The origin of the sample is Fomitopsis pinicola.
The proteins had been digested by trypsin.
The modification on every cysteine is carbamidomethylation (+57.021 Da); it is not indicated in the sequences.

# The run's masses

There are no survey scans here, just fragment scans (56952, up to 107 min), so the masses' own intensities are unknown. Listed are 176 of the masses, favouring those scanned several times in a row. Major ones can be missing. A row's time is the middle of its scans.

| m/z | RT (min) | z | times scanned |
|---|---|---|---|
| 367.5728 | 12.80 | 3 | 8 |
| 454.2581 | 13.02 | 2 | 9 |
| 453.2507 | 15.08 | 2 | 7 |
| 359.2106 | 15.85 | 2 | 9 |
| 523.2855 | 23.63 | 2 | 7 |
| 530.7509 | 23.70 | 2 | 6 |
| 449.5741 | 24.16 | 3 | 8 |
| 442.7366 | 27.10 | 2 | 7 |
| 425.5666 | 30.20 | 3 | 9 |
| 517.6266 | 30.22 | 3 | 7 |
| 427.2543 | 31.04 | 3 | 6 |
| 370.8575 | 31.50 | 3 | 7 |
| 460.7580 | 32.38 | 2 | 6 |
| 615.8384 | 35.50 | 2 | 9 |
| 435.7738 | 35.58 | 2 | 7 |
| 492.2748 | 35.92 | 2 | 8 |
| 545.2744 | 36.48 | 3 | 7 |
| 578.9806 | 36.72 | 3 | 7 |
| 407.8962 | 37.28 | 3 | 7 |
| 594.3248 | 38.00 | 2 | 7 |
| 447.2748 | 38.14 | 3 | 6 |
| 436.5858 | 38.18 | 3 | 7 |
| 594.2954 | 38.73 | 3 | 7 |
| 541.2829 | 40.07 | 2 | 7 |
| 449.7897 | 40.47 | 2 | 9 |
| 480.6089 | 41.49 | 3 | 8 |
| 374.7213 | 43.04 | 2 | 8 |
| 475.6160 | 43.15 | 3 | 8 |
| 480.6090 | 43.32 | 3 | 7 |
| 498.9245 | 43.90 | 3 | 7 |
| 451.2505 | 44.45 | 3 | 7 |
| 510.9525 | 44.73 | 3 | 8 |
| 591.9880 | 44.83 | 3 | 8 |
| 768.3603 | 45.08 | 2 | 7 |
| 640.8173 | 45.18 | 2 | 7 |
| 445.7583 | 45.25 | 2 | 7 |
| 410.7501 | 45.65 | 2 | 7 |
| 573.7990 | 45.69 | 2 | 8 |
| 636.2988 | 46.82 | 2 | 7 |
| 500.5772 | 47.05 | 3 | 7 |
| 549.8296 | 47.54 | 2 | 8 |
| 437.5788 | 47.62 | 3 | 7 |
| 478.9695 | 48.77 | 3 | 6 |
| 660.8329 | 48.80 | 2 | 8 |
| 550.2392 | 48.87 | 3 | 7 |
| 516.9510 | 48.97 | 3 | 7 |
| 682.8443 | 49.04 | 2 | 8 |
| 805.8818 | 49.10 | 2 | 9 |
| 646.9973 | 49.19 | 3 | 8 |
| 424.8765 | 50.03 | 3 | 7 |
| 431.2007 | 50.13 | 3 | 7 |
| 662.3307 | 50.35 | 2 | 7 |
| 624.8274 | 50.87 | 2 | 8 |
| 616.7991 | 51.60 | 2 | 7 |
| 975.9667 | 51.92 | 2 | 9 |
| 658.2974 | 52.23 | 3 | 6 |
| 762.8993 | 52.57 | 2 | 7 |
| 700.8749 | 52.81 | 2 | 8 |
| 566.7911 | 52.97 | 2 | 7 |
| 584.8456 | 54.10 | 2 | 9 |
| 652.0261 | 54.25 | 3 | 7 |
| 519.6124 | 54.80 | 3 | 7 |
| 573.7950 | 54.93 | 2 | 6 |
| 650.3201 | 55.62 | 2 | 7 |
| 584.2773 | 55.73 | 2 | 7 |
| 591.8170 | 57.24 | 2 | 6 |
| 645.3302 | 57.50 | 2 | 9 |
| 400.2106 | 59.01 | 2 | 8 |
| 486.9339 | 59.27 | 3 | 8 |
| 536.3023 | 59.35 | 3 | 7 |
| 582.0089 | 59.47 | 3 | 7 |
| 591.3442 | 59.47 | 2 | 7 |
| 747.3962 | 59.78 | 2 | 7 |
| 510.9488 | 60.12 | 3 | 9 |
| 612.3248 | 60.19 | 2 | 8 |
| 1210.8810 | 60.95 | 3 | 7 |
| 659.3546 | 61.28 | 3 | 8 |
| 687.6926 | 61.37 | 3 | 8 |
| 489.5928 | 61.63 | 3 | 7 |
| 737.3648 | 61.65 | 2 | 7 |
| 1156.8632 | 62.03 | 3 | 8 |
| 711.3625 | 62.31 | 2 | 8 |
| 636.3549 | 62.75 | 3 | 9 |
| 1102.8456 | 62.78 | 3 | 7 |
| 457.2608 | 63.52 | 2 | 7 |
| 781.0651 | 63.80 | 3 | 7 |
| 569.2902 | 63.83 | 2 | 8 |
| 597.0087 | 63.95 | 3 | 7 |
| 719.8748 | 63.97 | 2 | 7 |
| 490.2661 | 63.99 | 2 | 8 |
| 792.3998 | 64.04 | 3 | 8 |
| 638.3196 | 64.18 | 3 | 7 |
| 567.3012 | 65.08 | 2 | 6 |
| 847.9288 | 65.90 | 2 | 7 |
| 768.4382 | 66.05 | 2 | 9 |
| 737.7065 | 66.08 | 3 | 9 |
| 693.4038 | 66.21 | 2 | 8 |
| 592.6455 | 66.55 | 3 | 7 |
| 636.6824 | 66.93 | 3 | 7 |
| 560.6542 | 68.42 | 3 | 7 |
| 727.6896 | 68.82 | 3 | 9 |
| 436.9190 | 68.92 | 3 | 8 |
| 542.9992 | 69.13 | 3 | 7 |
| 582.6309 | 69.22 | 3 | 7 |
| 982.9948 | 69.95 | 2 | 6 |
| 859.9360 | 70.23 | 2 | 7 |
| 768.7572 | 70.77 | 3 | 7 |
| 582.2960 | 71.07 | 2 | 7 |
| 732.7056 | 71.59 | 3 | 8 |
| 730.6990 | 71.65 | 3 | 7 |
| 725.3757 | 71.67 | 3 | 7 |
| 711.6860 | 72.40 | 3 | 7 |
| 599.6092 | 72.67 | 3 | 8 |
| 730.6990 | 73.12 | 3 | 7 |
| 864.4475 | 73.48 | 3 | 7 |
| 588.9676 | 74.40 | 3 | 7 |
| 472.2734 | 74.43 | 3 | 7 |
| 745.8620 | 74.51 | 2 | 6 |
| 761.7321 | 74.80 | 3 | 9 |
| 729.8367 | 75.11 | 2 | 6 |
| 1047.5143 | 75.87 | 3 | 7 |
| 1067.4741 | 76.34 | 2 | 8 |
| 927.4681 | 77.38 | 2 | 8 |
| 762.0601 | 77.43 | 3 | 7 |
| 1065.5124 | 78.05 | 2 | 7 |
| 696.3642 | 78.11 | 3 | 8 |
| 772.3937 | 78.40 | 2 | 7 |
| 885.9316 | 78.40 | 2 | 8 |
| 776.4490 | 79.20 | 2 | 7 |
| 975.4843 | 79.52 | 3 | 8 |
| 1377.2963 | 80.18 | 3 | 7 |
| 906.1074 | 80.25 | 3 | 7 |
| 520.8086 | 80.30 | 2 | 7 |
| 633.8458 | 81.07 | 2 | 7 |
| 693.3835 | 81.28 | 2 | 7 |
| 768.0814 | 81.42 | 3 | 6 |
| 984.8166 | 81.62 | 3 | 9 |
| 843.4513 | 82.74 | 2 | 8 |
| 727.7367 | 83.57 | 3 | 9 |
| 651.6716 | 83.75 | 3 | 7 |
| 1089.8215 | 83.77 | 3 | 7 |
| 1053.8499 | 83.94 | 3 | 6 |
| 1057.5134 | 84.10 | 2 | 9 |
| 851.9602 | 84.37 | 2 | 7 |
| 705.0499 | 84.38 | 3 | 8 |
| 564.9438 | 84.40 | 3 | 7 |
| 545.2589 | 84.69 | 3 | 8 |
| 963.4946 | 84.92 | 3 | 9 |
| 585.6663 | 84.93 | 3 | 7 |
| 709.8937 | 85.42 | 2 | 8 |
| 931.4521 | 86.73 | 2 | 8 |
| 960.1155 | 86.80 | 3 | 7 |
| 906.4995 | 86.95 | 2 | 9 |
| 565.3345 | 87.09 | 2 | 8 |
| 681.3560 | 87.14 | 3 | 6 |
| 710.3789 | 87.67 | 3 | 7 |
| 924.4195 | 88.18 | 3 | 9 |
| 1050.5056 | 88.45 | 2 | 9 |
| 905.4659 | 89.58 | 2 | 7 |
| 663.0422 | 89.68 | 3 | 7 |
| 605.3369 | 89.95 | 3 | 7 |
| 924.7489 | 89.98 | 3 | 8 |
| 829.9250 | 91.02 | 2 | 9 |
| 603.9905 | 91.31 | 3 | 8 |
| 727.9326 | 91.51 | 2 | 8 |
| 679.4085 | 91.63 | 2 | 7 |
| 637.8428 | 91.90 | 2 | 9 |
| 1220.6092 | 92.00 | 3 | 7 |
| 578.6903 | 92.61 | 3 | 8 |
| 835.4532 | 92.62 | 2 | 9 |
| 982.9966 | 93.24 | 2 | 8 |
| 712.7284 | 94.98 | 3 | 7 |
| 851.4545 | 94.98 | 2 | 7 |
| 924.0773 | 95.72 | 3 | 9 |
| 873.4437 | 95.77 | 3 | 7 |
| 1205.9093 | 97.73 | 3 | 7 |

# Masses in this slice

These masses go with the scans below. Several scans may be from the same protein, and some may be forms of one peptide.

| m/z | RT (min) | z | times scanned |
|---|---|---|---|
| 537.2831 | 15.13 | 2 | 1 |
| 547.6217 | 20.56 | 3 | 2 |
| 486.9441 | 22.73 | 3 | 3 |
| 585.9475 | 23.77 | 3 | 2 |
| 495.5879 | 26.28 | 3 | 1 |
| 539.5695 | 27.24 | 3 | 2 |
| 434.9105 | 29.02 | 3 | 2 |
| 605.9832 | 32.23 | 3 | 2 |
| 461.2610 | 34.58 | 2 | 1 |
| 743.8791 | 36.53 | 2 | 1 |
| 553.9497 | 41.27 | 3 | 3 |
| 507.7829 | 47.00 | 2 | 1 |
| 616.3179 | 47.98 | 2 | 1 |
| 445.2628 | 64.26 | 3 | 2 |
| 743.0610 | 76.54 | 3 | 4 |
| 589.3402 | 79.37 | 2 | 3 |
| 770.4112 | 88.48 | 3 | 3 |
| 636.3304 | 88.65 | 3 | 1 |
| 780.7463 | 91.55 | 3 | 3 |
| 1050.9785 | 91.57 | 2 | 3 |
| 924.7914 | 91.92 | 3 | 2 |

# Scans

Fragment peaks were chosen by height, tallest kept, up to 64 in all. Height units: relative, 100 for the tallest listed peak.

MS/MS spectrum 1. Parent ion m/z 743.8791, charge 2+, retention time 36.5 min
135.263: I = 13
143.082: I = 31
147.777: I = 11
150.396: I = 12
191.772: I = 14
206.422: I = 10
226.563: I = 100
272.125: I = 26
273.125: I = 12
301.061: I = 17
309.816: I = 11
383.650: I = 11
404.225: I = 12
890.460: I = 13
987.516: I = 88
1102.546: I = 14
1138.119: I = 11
Annotated peaks:
143.082: b2
272.125: b3
404.225: y3
890.460: y8
987.516: y9
1102.546: y10
Putative IDs:
1) AAELDPSNTAITQR | probable
Source protein: Cytochrome c-type biogenesis protein H TPR domain-containing protein (FOMPIDRAFT_79914, S8F8U0, Fomitopsis schrenkii)

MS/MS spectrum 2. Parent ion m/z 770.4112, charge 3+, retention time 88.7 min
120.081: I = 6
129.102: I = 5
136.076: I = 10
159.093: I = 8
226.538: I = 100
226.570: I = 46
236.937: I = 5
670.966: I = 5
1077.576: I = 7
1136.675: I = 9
Annotated peaks: no ion series assigned
Putative IDs: unassigned

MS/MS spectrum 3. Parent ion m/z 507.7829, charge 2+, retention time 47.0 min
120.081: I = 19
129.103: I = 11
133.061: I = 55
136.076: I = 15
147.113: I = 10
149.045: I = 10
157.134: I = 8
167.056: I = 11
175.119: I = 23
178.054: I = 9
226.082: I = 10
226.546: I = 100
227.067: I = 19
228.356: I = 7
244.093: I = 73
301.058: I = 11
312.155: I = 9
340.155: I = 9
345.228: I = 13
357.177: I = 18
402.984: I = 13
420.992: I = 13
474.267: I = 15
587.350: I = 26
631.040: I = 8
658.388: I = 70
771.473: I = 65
Annotated peaks:
175.119: y1
226.082: b2-H2O
227.067: b2-NH3
244.093: b2
345.228: y3
357.177: b3
474.267: y4
587.350: y5
658.388: y6
771.473: y7
Putative IDs:
1) DQLALEVAR | confident
Source protein: TauD/TfdA-like domain-containing protein (FOMPIDRAFT_1046262, S8FT35, Fomitopsis schrenkii)

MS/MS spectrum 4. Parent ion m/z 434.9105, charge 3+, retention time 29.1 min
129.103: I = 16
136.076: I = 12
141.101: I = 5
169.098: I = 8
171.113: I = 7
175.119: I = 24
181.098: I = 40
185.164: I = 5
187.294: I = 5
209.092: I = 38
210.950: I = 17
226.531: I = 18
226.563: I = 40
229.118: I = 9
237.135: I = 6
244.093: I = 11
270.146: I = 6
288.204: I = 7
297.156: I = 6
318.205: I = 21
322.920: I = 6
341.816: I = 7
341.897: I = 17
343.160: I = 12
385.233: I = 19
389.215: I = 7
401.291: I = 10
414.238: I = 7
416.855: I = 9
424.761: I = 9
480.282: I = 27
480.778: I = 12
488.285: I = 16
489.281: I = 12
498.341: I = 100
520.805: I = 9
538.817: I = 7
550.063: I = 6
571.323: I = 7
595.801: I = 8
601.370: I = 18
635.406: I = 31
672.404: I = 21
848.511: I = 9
Annotated peaks:
175.119: y1
209.092: b2-H2O
229.118: int. VE
237.135: int. VH
244.093: int. EN
288.204: y2
318.205: y5 2+
343.160: int. VEN
401.291: y3
424.761: y7 2+
480.282: y8-H2O 2+
489.281: y8 2+
498.341: y4
538.817: y9 2+
635.406: y5
848.511: y7
Putative IDs:
1) EPVENVHPIIR | confident
Source protein: TauD/TfdA-like domain-containing protein (FOMPIDRAFT_1046262, S8FT35, Fomitopsis schrenkii)

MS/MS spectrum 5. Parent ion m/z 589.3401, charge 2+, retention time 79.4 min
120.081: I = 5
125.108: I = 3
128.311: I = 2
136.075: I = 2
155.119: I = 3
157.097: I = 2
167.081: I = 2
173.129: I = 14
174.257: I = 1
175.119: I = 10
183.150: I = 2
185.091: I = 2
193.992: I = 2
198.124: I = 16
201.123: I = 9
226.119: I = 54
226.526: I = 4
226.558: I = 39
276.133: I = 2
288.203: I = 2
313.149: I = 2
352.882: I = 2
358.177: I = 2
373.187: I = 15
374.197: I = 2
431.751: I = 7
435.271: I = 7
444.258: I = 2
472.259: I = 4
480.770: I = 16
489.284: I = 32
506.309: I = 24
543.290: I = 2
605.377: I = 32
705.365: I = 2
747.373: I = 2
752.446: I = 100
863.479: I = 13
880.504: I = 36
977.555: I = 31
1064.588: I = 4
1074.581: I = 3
Annotated peaks:
120.081: imm(F)
157.097: int. SP-CO
167.081: int. SP-H2O
173.129: a2
175.119: y1
185.091: int. SP
198.124: int. PQ-CO
201.123: b2
226.119: int. PQ
276.133: int. QF
288.203: y2
313.149: int. SPQ
373.187: int. PQF
435.271: y3
472.259: int. PQFV
480.770: y8-NH3 2+
489.284: y8 2+
506.309: y4
543.290: int. PQFVA
605.377: y5
752.446: y6
863.479: y7-NH3
880.504: y7
977.555: y8
1064.588: y9
Putative IDs:
1) LSPQFVAFLR | confident
Source protein: TauD/TfdA-like domain-containing protein (FOMPIDRAFT_1046262, S8FT35, Fomitopsis schrenkii)

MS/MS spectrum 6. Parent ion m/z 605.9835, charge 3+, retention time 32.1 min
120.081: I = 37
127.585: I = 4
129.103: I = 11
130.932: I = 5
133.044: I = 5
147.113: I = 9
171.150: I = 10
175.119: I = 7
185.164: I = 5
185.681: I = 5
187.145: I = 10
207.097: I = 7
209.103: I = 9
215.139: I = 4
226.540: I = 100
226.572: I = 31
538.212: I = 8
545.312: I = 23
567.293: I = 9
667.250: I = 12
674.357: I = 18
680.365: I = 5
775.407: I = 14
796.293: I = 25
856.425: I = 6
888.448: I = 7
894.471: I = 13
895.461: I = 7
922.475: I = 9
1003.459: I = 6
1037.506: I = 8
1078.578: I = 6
Annotated peaks:
120.081: imm(F)
175.119: y1
545.312: y5
567.293: b6
674.357: y6
680.365: b7
775.407: y7
894.471: b9
922.475: y8
1037.506: y9
Putative IDs:
1) VTAHSAIVDFTEGGQKR | confident
Source protein: TauD/TfdA-like domain-containing protein (FOMPIDRAFT_1046262, S8FT35, Fomitopsis schrenkii)

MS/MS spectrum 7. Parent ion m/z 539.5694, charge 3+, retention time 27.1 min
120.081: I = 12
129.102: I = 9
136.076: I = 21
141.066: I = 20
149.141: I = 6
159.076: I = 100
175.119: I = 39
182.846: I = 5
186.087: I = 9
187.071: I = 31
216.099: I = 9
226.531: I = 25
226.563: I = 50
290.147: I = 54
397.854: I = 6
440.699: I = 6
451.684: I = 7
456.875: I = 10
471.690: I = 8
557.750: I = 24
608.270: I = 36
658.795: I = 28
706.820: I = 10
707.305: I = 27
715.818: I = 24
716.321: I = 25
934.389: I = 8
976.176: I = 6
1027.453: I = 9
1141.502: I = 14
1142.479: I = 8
Annotated peaks:
120.081: imm(F)
136.076: imm(Y)
159.076: a2
175.119: y1
186.087: int. AN
187.071: b2
216.099: int. NT
290.147: y2
557.750: y8 2+
608.270: y9 2+
658.795: y10 2+
706.820: y11-H2O 2+
707.305: y11-NH3 2+
715.818: y11 2+
716.321: y11 2+ isotope
934.389: y7-NH3
Putative IDs:
1) DANTTYNFERDDR | confident
Source protein: TauD/TfdA-like domain-containing protein (FOMPIDRAFT_1046262, S8FT35, Fomitopsis schrenkii)

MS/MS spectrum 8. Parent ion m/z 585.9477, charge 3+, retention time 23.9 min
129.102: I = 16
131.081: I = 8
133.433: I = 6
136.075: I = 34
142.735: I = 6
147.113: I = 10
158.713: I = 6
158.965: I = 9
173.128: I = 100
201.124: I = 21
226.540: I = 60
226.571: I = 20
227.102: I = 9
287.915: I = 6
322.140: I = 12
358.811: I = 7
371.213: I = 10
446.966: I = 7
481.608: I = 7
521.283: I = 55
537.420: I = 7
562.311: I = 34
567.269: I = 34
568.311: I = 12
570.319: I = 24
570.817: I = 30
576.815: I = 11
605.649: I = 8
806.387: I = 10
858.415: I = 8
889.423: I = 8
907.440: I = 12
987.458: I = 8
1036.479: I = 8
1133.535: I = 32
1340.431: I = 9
Annotated peaks:
129.102: y1-H2O
136.075: imm(Y)
147.113: y1
173.128: a2
201.124: b2
227.102: int. PE
322.140: int. TGY
562.311: y5
567.269: y10 2+
806.387: y7
889.423: y8-H2O
907.440: y8
1036.479: y9
1133.535: y10
Putative IDs:
1) SLTGYTPETDESGKE(me)K | unlikely
2) SLTGYTPETDESGK(me)EK | unlikely
The doubt is over which residue is modified.
Source protein: Alpha-1,4 glucan phosphorylase (DAEQUDRAFT_717076, A0A165M194, Daedalea quercina), if the peptide is right

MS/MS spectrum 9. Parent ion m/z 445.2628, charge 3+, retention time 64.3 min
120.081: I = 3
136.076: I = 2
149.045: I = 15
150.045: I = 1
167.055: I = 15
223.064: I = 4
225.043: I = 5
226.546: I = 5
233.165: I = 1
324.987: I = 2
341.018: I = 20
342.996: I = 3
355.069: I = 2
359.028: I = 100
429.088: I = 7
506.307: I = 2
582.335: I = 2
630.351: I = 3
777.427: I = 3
Annotated peaks:
120.081: imm(F)
506.307: y4
582.335: b5
Putative IDs:
1) RLSPQFVAFLR | possible
Source protein: TauD/TfdA-like domain-containing protein (FOMPIDRAFT_1046262, S8FT35, Fomitopsis schrenkii), if the peptide is right

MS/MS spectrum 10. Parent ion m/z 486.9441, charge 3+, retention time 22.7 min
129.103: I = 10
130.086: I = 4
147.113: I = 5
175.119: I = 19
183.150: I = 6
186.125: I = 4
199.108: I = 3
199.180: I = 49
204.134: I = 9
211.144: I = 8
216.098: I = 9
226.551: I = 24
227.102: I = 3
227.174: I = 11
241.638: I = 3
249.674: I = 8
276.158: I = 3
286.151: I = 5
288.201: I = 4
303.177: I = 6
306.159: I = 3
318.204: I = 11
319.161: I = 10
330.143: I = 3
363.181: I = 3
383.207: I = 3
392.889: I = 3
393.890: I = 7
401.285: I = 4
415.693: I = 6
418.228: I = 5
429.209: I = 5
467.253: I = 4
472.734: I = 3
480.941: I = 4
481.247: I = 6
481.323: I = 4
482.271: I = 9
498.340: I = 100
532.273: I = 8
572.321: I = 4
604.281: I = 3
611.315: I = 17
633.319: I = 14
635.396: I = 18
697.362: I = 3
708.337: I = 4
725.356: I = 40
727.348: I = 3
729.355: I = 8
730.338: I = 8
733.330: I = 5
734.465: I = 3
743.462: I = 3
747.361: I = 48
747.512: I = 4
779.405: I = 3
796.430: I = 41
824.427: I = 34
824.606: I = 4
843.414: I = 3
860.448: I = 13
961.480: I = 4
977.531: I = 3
Against scan 4, the neutral mass is about 156.10 Da heavier. Recurring here: scan 4's y1, y2, y3, y4, y5 and y5 2+.
Annotated peaks:
175.119: y1
183.150: int. PI-CO
199.108: int. EP-CO
211.144: int. PI
227.102: int. EP
241.638: b4 2+
249.674: y4 2+
286.151: b2
288.201: y2
306.159: b5 2+
318.204: y5 2+
363.181: b6 2+
383.207: b3
401.285: y3
472.734: b8-NH3 2+
480.941: precursor-H2O 3+
481.247: b8 2+
482.271: b4
498.340: y4
611.315: b5
635.396: y5
697.362: a6
708.337: b6-NH3
725.356: b6
734.465: y6
796.430: a7
824.427: b7
961.480: b8
Putative IDs:
1) REPVENVHPIIR | confident
Source protein: TauD/TfdA-like domain-containing protein (FOMPIDRAFT_1046262, S8FT35, Fomitopsis schrenkii)
Probably mixed in: LLNTNVDGK (2+, m/z 487.27): y1 147.113, y2 204.134, b2 227.174, y3 319.161, y4 418.228, y5 532.273, y6 633.319, y7 747.361, y8 860.448

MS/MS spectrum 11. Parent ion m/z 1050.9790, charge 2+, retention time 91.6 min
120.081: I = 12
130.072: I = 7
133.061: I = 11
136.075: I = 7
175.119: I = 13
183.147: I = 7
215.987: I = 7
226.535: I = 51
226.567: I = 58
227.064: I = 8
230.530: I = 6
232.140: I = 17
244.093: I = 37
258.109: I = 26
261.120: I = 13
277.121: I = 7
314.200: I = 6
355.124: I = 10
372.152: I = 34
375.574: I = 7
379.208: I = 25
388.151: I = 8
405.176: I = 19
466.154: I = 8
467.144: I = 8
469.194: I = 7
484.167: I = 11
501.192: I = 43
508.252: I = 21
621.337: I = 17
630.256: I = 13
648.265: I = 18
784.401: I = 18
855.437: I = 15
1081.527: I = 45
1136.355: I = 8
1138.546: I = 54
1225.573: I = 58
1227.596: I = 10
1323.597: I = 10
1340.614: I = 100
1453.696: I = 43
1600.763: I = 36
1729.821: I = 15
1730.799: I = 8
Annotated peaks:
120.081: imm(F)
136.075: imm(Y)
175.119: y1
227.064: b2-NH3
232.140: y2
244.093: b2
258.109: int. QE
277.121: int. EF
355.124: b3-NH3
372.152: b3
379.208: y3
405.176: int. QEF
484.167: b4-NH3
501.192: b4
508.252: y4
621.337: y5
630.256: b5-H2O
648.265: b5
784.401: y6
855.437: y7
1081.527: y9
1138.546: y10
1225.573: y11
1323.597: y12-NH3
1340.614: y12
1453.696: y13
1600.763: y14
1729.821: y15
Putative IDs:
1) DQQEFIDSGPEAYLEFGR | confident
Source protein: TauD/TfdA-like domain-containing protein (FOMPIDRAFT_1046262, S8FT35, Fomitopsis schrenkii)

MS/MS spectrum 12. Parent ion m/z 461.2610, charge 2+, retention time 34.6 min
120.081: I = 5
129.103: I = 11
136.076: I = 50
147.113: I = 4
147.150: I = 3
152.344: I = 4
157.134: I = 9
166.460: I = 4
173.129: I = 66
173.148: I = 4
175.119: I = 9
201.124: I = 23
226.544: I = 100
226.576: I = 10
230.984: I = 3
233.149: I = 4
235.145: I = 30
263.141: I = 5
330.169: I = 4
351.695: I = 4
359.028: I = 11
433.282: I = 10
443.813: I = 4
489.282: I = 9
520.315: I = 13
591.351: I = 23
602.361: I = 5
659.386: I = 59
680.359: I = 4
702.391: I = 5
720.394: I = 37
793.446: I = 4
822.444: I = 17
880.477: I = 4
Annotated peaks:
136.076: imm(Y)
175.119: y1
235.145: a2
263.141: b2
489.282: y4
602.361: y5
659.386: y6
822.444: y7
Putative IDs:
1) VYGLTNVR | confident
Source protein: Glucose-methanol-choline oxidoreductase N-terminal domain-containing protein (FOMPIDRAFT_1133514, S8EZC3, Fomitopsis schrenkii)

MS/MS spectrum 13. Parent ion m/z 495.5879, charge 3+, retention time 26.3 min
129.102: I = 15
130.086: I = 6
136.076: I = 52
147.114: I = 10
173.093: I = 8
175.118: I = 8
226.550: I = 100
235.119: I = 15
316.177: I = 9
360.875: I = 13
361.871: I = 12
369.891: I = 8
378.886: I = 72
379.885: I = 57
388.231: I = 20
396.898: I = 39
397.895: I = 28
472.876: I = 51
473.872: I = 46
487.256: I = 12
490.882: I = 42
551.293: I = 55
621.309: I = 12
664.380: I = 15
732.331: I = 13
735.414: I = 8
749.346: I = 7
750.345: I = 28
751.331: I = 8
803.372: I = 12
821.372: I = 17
Annotated peaks:
136.076: imm(Y)
175.118: y1
235.119: b2
316.177: b3-H2O
388.231: y3
551.293: y4
621.309: b6
664.380: y5
732.331: b7-H2O
735.414: y6
750.345: b7
803.372: b8-H2O
821.372: b8
Putative IDs:
1) HPVTGEEAIYVNR | confident
Source protein: TauD/TfdA-like domain-containing protein (FOMPIDRAFT_1046262, S8FT35, Fomitopsis schrenkii)

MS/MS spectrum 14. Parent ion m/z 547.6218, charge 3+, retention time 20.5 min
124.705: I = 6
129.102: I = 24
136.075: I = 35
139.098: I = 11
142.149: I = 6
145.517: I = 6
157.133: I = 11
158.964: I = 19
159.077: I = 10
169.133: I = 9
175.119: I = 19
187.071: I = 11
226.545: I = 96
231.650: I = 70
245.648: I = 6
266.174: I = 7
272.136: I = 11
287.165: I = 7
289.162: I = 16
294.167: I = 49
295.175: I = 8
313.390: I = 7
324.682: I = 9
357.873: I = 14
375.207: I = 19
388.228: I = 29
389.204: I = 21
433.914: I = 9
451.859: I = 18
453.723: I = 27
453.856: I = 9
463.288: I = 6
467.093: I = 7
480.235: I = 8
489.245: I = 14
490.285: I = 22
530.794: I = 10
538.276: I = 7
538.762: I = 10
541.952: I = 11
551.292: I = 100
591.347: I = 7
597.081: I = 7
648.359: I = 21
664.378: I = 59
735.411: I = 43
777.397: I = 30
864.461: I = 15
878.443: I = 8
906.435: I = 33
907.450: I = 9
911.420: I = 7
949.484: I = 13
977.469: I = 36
Against scan 13, this peptide measures about 156.10 Da heavier. Recurring here: that scan's y1, y3, y4, y5 and y6. Moved by the same mass: that scan's b6 to 777.397 (b7 here), b7 to 906.435 (b8 here), b8 to 977.469 (b9 here).
Annotated peaks:
136.075: imm(Y)
159.077: int. TG
175.119: y1
187.071: int. GE
245.648: b4 2+
266.174: a2
272.136: y2-NH3
287.165: b5-H2O 2+
289.162: y2
294.167: b2
324.682: b6 2+
388.228: y3
389.204: b7 2+
453.723: b8 2+
480.235: b9-H2O 2+
489.245: b9 2+
490.285: b4
541.952: precursor-NH3 3+
551.292: y4
648.359: b6
664.378: y5
735.411: y6
777.397: b7
864.461: y7
878.443: a8
906.435: b8
949.484: a9
977.469: b9
Putative IDs:
1) RHPVTGEEAIYVNR | confident
Source protein: TauD/TfdA-like domain-containing protein (FOMPIDRAFT_1046262, S8FT35, Fomitopsis schrenkii)

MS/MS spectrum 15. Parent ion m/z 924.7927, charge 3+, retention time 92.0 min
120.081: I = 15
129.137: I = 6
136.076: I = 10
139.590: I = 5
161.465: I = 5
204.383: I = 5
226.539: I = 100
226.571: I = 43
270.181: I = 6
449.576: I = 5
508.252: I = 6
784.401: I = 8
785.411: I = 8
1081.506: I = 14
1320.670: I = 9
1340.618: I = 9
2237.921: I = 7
Relative to scan 11, this peptide measures about 671.41 Da heavier. Shared peaks include scan 11's y4, y6 and y12.
Annotated peaks:
120.081: imm(F)
136.076: imm(Y)
270.181: b3
508.252: y4
784.401: y6
785.411: y6 isotope
1340.618: y12
Putative IDs:
1) GLVVFRDQQEFIDSGPEAYLEFGR | possible
Source protein: TauD/TfdA-like domain-containing protein (FOMPIDRAFT_1046262, S8FT35, Fomitopsis schrenkii), if the peptide is right

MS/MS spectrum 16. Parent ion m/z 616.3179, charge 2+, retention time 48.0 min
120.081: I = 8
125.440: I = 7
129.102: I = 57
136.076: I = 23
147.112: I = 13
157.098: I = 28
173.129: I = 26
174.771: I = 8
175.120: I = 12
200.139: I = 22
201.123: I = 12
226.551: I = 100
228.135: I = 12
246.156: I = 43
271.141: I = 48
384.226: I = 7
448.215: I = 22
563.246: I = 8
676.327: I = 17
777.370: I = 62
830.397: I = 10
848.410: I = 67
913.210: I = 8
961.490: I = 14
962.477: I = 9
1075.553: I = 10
Annotated peaks:
129.102: a2
157.098: b2
175.120: y1
200.139: int. NL-CO
228.135: int. NL
246.156: y2
271.141: b3
384.226: b4
448.215: y4
563.246: y5
676.327: y6
777.370: y7
830.397: y8-H2O
848.410: y8
961.490: y9
1075.553: y10
Putative IDs:
1) GVNLATLDSDAR | confident
Source protein: TauD/TfdA-like domain-containing protein (FOMPIDRAFT_1046262, S8FT35, Fomitopsis schrenkii)

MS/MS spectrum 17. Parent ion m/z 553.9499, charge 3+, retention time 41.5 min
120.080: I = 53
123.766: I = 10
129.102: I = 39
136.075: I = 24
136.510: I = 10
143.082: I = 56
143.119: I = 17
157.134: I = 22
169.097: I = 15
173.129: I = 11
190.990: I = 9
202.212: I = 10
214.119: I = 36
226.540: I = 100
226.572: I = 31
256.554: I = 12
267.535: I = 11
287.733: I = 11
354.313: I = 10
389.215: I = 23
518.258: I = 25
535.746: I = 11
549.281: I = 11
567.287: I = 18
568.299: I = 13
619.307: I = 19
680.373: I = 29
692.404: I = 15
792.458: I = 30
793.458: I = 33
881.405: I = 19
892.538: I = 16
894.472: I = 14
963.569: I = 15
Against scan 6, this peptide measures about 156.10 Da lighter. The peaks in common include scan 6's b6, b7 and b9. Moved by the same mass: scan 6's y5 to 389.215 (y4 here), y6 to 518.258 (y5 here), y7 to 619.307 (y6 here), y9 to 881.405 (y8 here).
Annotated peaks:
120.080: imm(F)
129.102: y1-H2O
173.129: a2
389.215: y4
518.258: y5
549.281: b6-H2O
567.287: b6
619.307: y6
680.373: b7
881.405: y8
894.472: b9
Putative IDs:
1) VTAHSAIVDFTEGGQK | probable
Source protein: TauD/TfdA-like domain-containing protein (FOMPIDRAFT_1046262, S8FT35, Fomitopsis schrenkii)

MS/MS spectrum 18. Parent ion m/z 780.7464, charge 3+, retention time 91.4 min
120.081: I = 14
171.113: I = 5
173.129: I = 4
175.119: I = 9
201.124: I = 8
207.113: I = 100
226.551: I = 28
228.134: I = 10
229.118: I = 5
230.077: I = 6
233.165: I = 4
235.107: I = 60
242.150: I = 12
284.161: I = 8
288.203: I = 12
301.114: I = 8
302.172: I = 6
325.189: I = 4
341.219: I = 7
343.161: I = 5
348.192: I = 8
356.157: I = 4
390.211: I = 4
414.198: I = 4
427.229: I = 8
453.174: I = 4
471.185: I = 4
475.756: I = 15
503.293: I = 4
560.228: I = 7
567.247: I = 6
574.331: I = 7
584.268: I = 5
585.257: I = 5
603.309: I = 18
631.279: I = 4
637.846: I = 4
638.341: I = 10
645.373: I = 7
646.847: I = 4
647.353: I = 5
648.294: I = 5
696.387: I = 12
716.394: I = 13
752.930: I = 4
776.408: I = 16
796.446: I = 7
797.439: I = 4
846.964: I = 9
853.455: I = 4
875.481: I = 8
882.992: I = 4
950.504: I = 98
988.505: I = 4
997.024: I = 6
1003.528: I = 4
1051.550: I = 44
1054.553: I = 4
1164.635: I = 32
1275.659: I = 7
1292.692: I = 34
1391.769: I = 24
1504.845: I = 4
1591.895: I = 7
Annotated peaks:
120.081: imm(F)
171.113: int. LG
173.129: int. SI-CO
175.119: y1
201.124: int. SI
207.113: a2
228.134: int. VQ
229.118: int. LD
230.077: int. DN
235.107: b2
242.150: int. QL
284.161: int. TSI-H2O
288.203: y2
301.114: int. DNA
302.172: int. TSI
341.219: int. IVQ
343.161: int. LDN
348.192: b3
414.198: int. LDNA
427.229: y7 2+
475.756: y8 2+
560.228: b5-NH3
603.309: y5
631.279: b6-NH3
637.846: y11-H2O 2+
638.341: y11-NH3 2+
646.847: y11 2+
647.353: y11 2+ isotope
648.294: b6
696.387: y12 2+
716.394: y6
752.930: y13 2+
796.446: y14 2+
846.964: y15 2+
853.455: y7
950.504: y8
988.505: y18-NH3 2+
997.024: y18 2+
1051.550: y9
1164.635: y10
1275.659: y11-NH3
1292.692: y11
1391.769: y12
1504.845: y13
1591.895: y14
Putative IDs:
1) SFLDNATSIVQLTPHLGEEIR | confident
Source protein: TauD/TfdA-like domain-containing protein (FOMPIDRAFT_1046262, S8FT35, Fomitopsis schrenkii)

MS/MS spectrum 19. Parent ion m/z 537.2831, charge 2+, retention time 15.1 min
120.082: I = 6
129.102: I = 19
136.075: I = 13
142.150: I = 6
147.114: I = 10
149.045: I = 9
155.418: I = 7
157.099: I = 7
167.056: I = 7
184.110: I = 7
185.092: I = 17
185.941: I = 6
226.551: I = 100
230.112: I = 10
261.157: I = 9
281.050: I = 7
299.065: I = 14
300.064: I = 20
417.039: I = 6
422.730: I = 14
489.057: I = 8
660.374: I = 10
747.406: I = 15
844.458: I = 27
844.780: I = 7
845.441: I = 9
Annotated peaks:
129.102: y1-H2O
147.114: y1
230.112: b3
261.157: y2
422.730: y8 2+
660.374: y6
747.406: y7
844.458: y8
Putative IDs:
1) GATPSSVNVNK | confident
Source protein: Glucose-methanol-choline oxidoreductase N-terminal domain-containing protein (FOMPIDRAFT_1133514, S8EZC3, Fomitopsis schrenkii)

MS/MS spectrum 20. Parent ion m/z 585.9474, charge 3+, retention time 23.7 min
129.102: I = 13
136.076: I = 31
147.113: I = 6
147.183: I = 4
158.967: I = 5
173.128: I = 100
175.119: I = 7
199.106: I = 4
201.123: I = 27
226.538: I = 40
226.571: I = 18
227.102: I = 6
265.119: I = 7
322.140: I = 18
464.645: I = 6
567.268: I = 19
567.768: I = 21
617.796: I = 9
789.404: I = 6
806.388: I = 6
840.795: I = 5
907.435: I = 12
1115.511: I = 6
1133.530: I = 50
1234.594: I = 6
Annotated peaks: no ion series assigned
Putative IDs: not identified

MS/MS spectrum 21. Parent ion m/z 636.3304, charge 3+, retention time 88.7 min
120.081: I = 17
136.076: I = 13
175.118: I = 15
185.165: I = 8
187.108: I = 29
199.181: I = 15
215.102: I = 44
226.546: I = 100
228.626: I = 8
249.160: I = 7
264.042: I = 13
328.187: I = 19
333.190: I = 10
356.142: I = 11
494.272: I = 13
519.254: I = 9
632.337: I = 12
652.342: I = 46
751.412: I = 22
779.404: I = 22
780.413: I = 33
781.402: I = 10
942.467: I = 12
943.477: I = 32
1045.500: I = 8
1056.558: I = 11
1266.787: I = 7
Annotated peaks: no ion series assigned
Putative IDs: no reliable match
Part of the spectrum fits: DVLYFLADASR (2+, m/z 635.33): y1 175.118, b2 215.102, b3 328.187, y3 333.190, y5 519.254, y6 632.337, y7 779.404, y8 942.467

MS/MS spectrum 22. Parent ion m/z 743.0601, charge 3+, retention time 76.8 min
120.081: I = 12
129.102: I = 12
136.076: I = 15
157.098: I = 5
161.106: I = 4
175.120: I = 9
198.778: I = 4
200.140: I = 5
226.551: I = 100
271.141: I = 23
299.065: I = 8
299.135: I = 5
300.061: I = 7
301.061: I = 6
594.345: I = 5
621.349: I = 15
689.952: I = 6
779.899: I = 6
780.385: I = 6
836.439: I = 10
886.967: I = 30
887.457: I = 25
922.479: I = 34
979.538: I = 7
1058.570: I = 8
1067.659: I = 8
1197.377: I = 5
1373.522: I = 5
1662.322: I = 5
Relative to scan 16, this peptide measures about 995.54 Da heavier. Shared peaks include scan 16's b2, b3 and y1.
Annotated peaks:
129.102: a2
157.098: b2
175.120: y1
271.141: b3
621.349: y11 2+
779.899: y14 2+
836.439: y15 2+
886.967: y16 2+
922.479: y17 2+
Putative IDs:
1) GVNLATLDSDARDQLALEVAR | probable
Source protein: TauD/TfdA-like domain-containing protein (FOMPIDRAFT_1046262, S8FT35, Fomitopsis schrenkii)

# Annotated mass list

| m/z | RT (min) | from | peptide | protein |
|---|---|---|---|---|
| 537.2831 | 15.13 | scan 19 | GATPSSVNVNK | Glucose-methanol-choline oxidoreductase N-terminal domain-containing protein (S8EZC3) |
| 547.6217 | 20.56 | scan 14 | RHPVTGEEAIYVNR | TauD/TfdA-like domain-containing protein (S8FT35) |
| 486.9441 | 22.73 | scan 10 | REPVENVHPIIR | TauD/TfdA-like domain-containing protein (S8FT35) |
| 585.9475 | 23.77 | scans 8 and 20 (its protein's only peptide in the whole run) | SLTGYTPETDESGKE(me)K (only a guess) | Alpha-1,4 glucan phosphorylase (A0A165M194), if the peptide is right (rests on one peptide) |
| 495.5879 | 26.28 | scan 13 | HPVTGEEAIYVNR | TauD/TfdA-like domain-containing protein (S8FT35) |
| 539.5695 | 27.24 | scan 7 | DANTTYNFERDDR | TauD/TfdA-like domain-containing protein (S8FT35) |
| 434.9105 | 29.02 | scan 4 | EPVENVHPIIR | TauD/TfdA-like domain-containing protein (S8FT35) |
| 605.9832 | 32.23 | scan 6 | VTAHSAIVDFTEGGQKR | TauD/TfdA-like domain-containing protein (S8FT35) |
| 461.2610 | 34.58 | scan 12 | VYGLTNVR | Glucose-methanol-choline oxidoreductase N-terminal domain-containing protein (S8EZC3) |
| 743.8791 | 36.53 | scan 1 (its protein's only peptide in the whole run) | AAELDPSNTAITQR | Cytochrome c-type biogenesis protein H TPR domain-containing protein (S8F8U0) (rests on one peptide) |
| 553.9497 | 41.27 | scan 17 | VTAHSAIVDFTEGGQK | TauD/TfdA-like domain-containing protein (S8FT35) |
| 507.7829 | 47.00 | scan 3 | DQLALEVAR | TauD/TfdA-like domain-containing protein (S8FT35) |
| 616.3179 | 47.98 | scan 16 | GVNLATLDSDAR | TauD/TfdA-like domain-containing protein (S8FT35) |
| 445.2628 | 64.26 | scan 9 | RLSPQFVAFLR (uncertain) | TauD/TfdA-like domain-containing protein (S8FT35), if the peptide is right |
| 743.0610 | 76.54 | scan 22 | GVNLATLDSDARDQLALEVAR | TauD/TfdA-like domain-containing protein (S8FT35) |
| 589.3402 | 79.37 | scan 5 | LSPQFVAFLR | TauD/TfdA-like domain-containing protein (S8FT35) |
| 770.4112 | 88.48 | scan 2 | no label | - |
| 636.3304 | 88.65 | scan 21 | no label | - |
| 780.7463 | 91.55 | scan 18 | SFLDNATSIVQLTPHLGEEIR | TauD/TfdA-like domain-containing protein (S8FT35) |
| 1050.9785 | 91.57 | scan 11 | DQQEFIDSGPEAYLEFGR | TauD/TfdA-like domain-containing protein (S8FT35) |
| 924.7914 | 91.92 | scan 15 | GLVVFRDQQEFIDSGPEAYLEFGR (uncertain) | TauD/TfdA-like domain-containing protein (S8FT35), if the peptide is right |

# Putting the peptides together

- Scans 3, 4, 5, 6, 7, 10, 11, 13, 14, 16, 17, 18 and 22: 13 peptides of TauD/TfdA-like domain-containing protein (FOMPIDRAFT_1046262, S8FT35, Fomitopsis schrenkii). These scans cover residues 75-116, 124-141, 167-179, 225-234, 260-285 and 334-350 of its 380 residues. Scans 9 and 15 may belong here too.
- Scans 12 and 19: 2 peptides of Glucose-methanol-choline oxidoreductase N-terminal domain-containing protein (FOMPIDRAFT_1133514, S8EZC3, Fomitopsis schrenkii). These scans cover residues 306-316 and 590-597 of its 690 residues.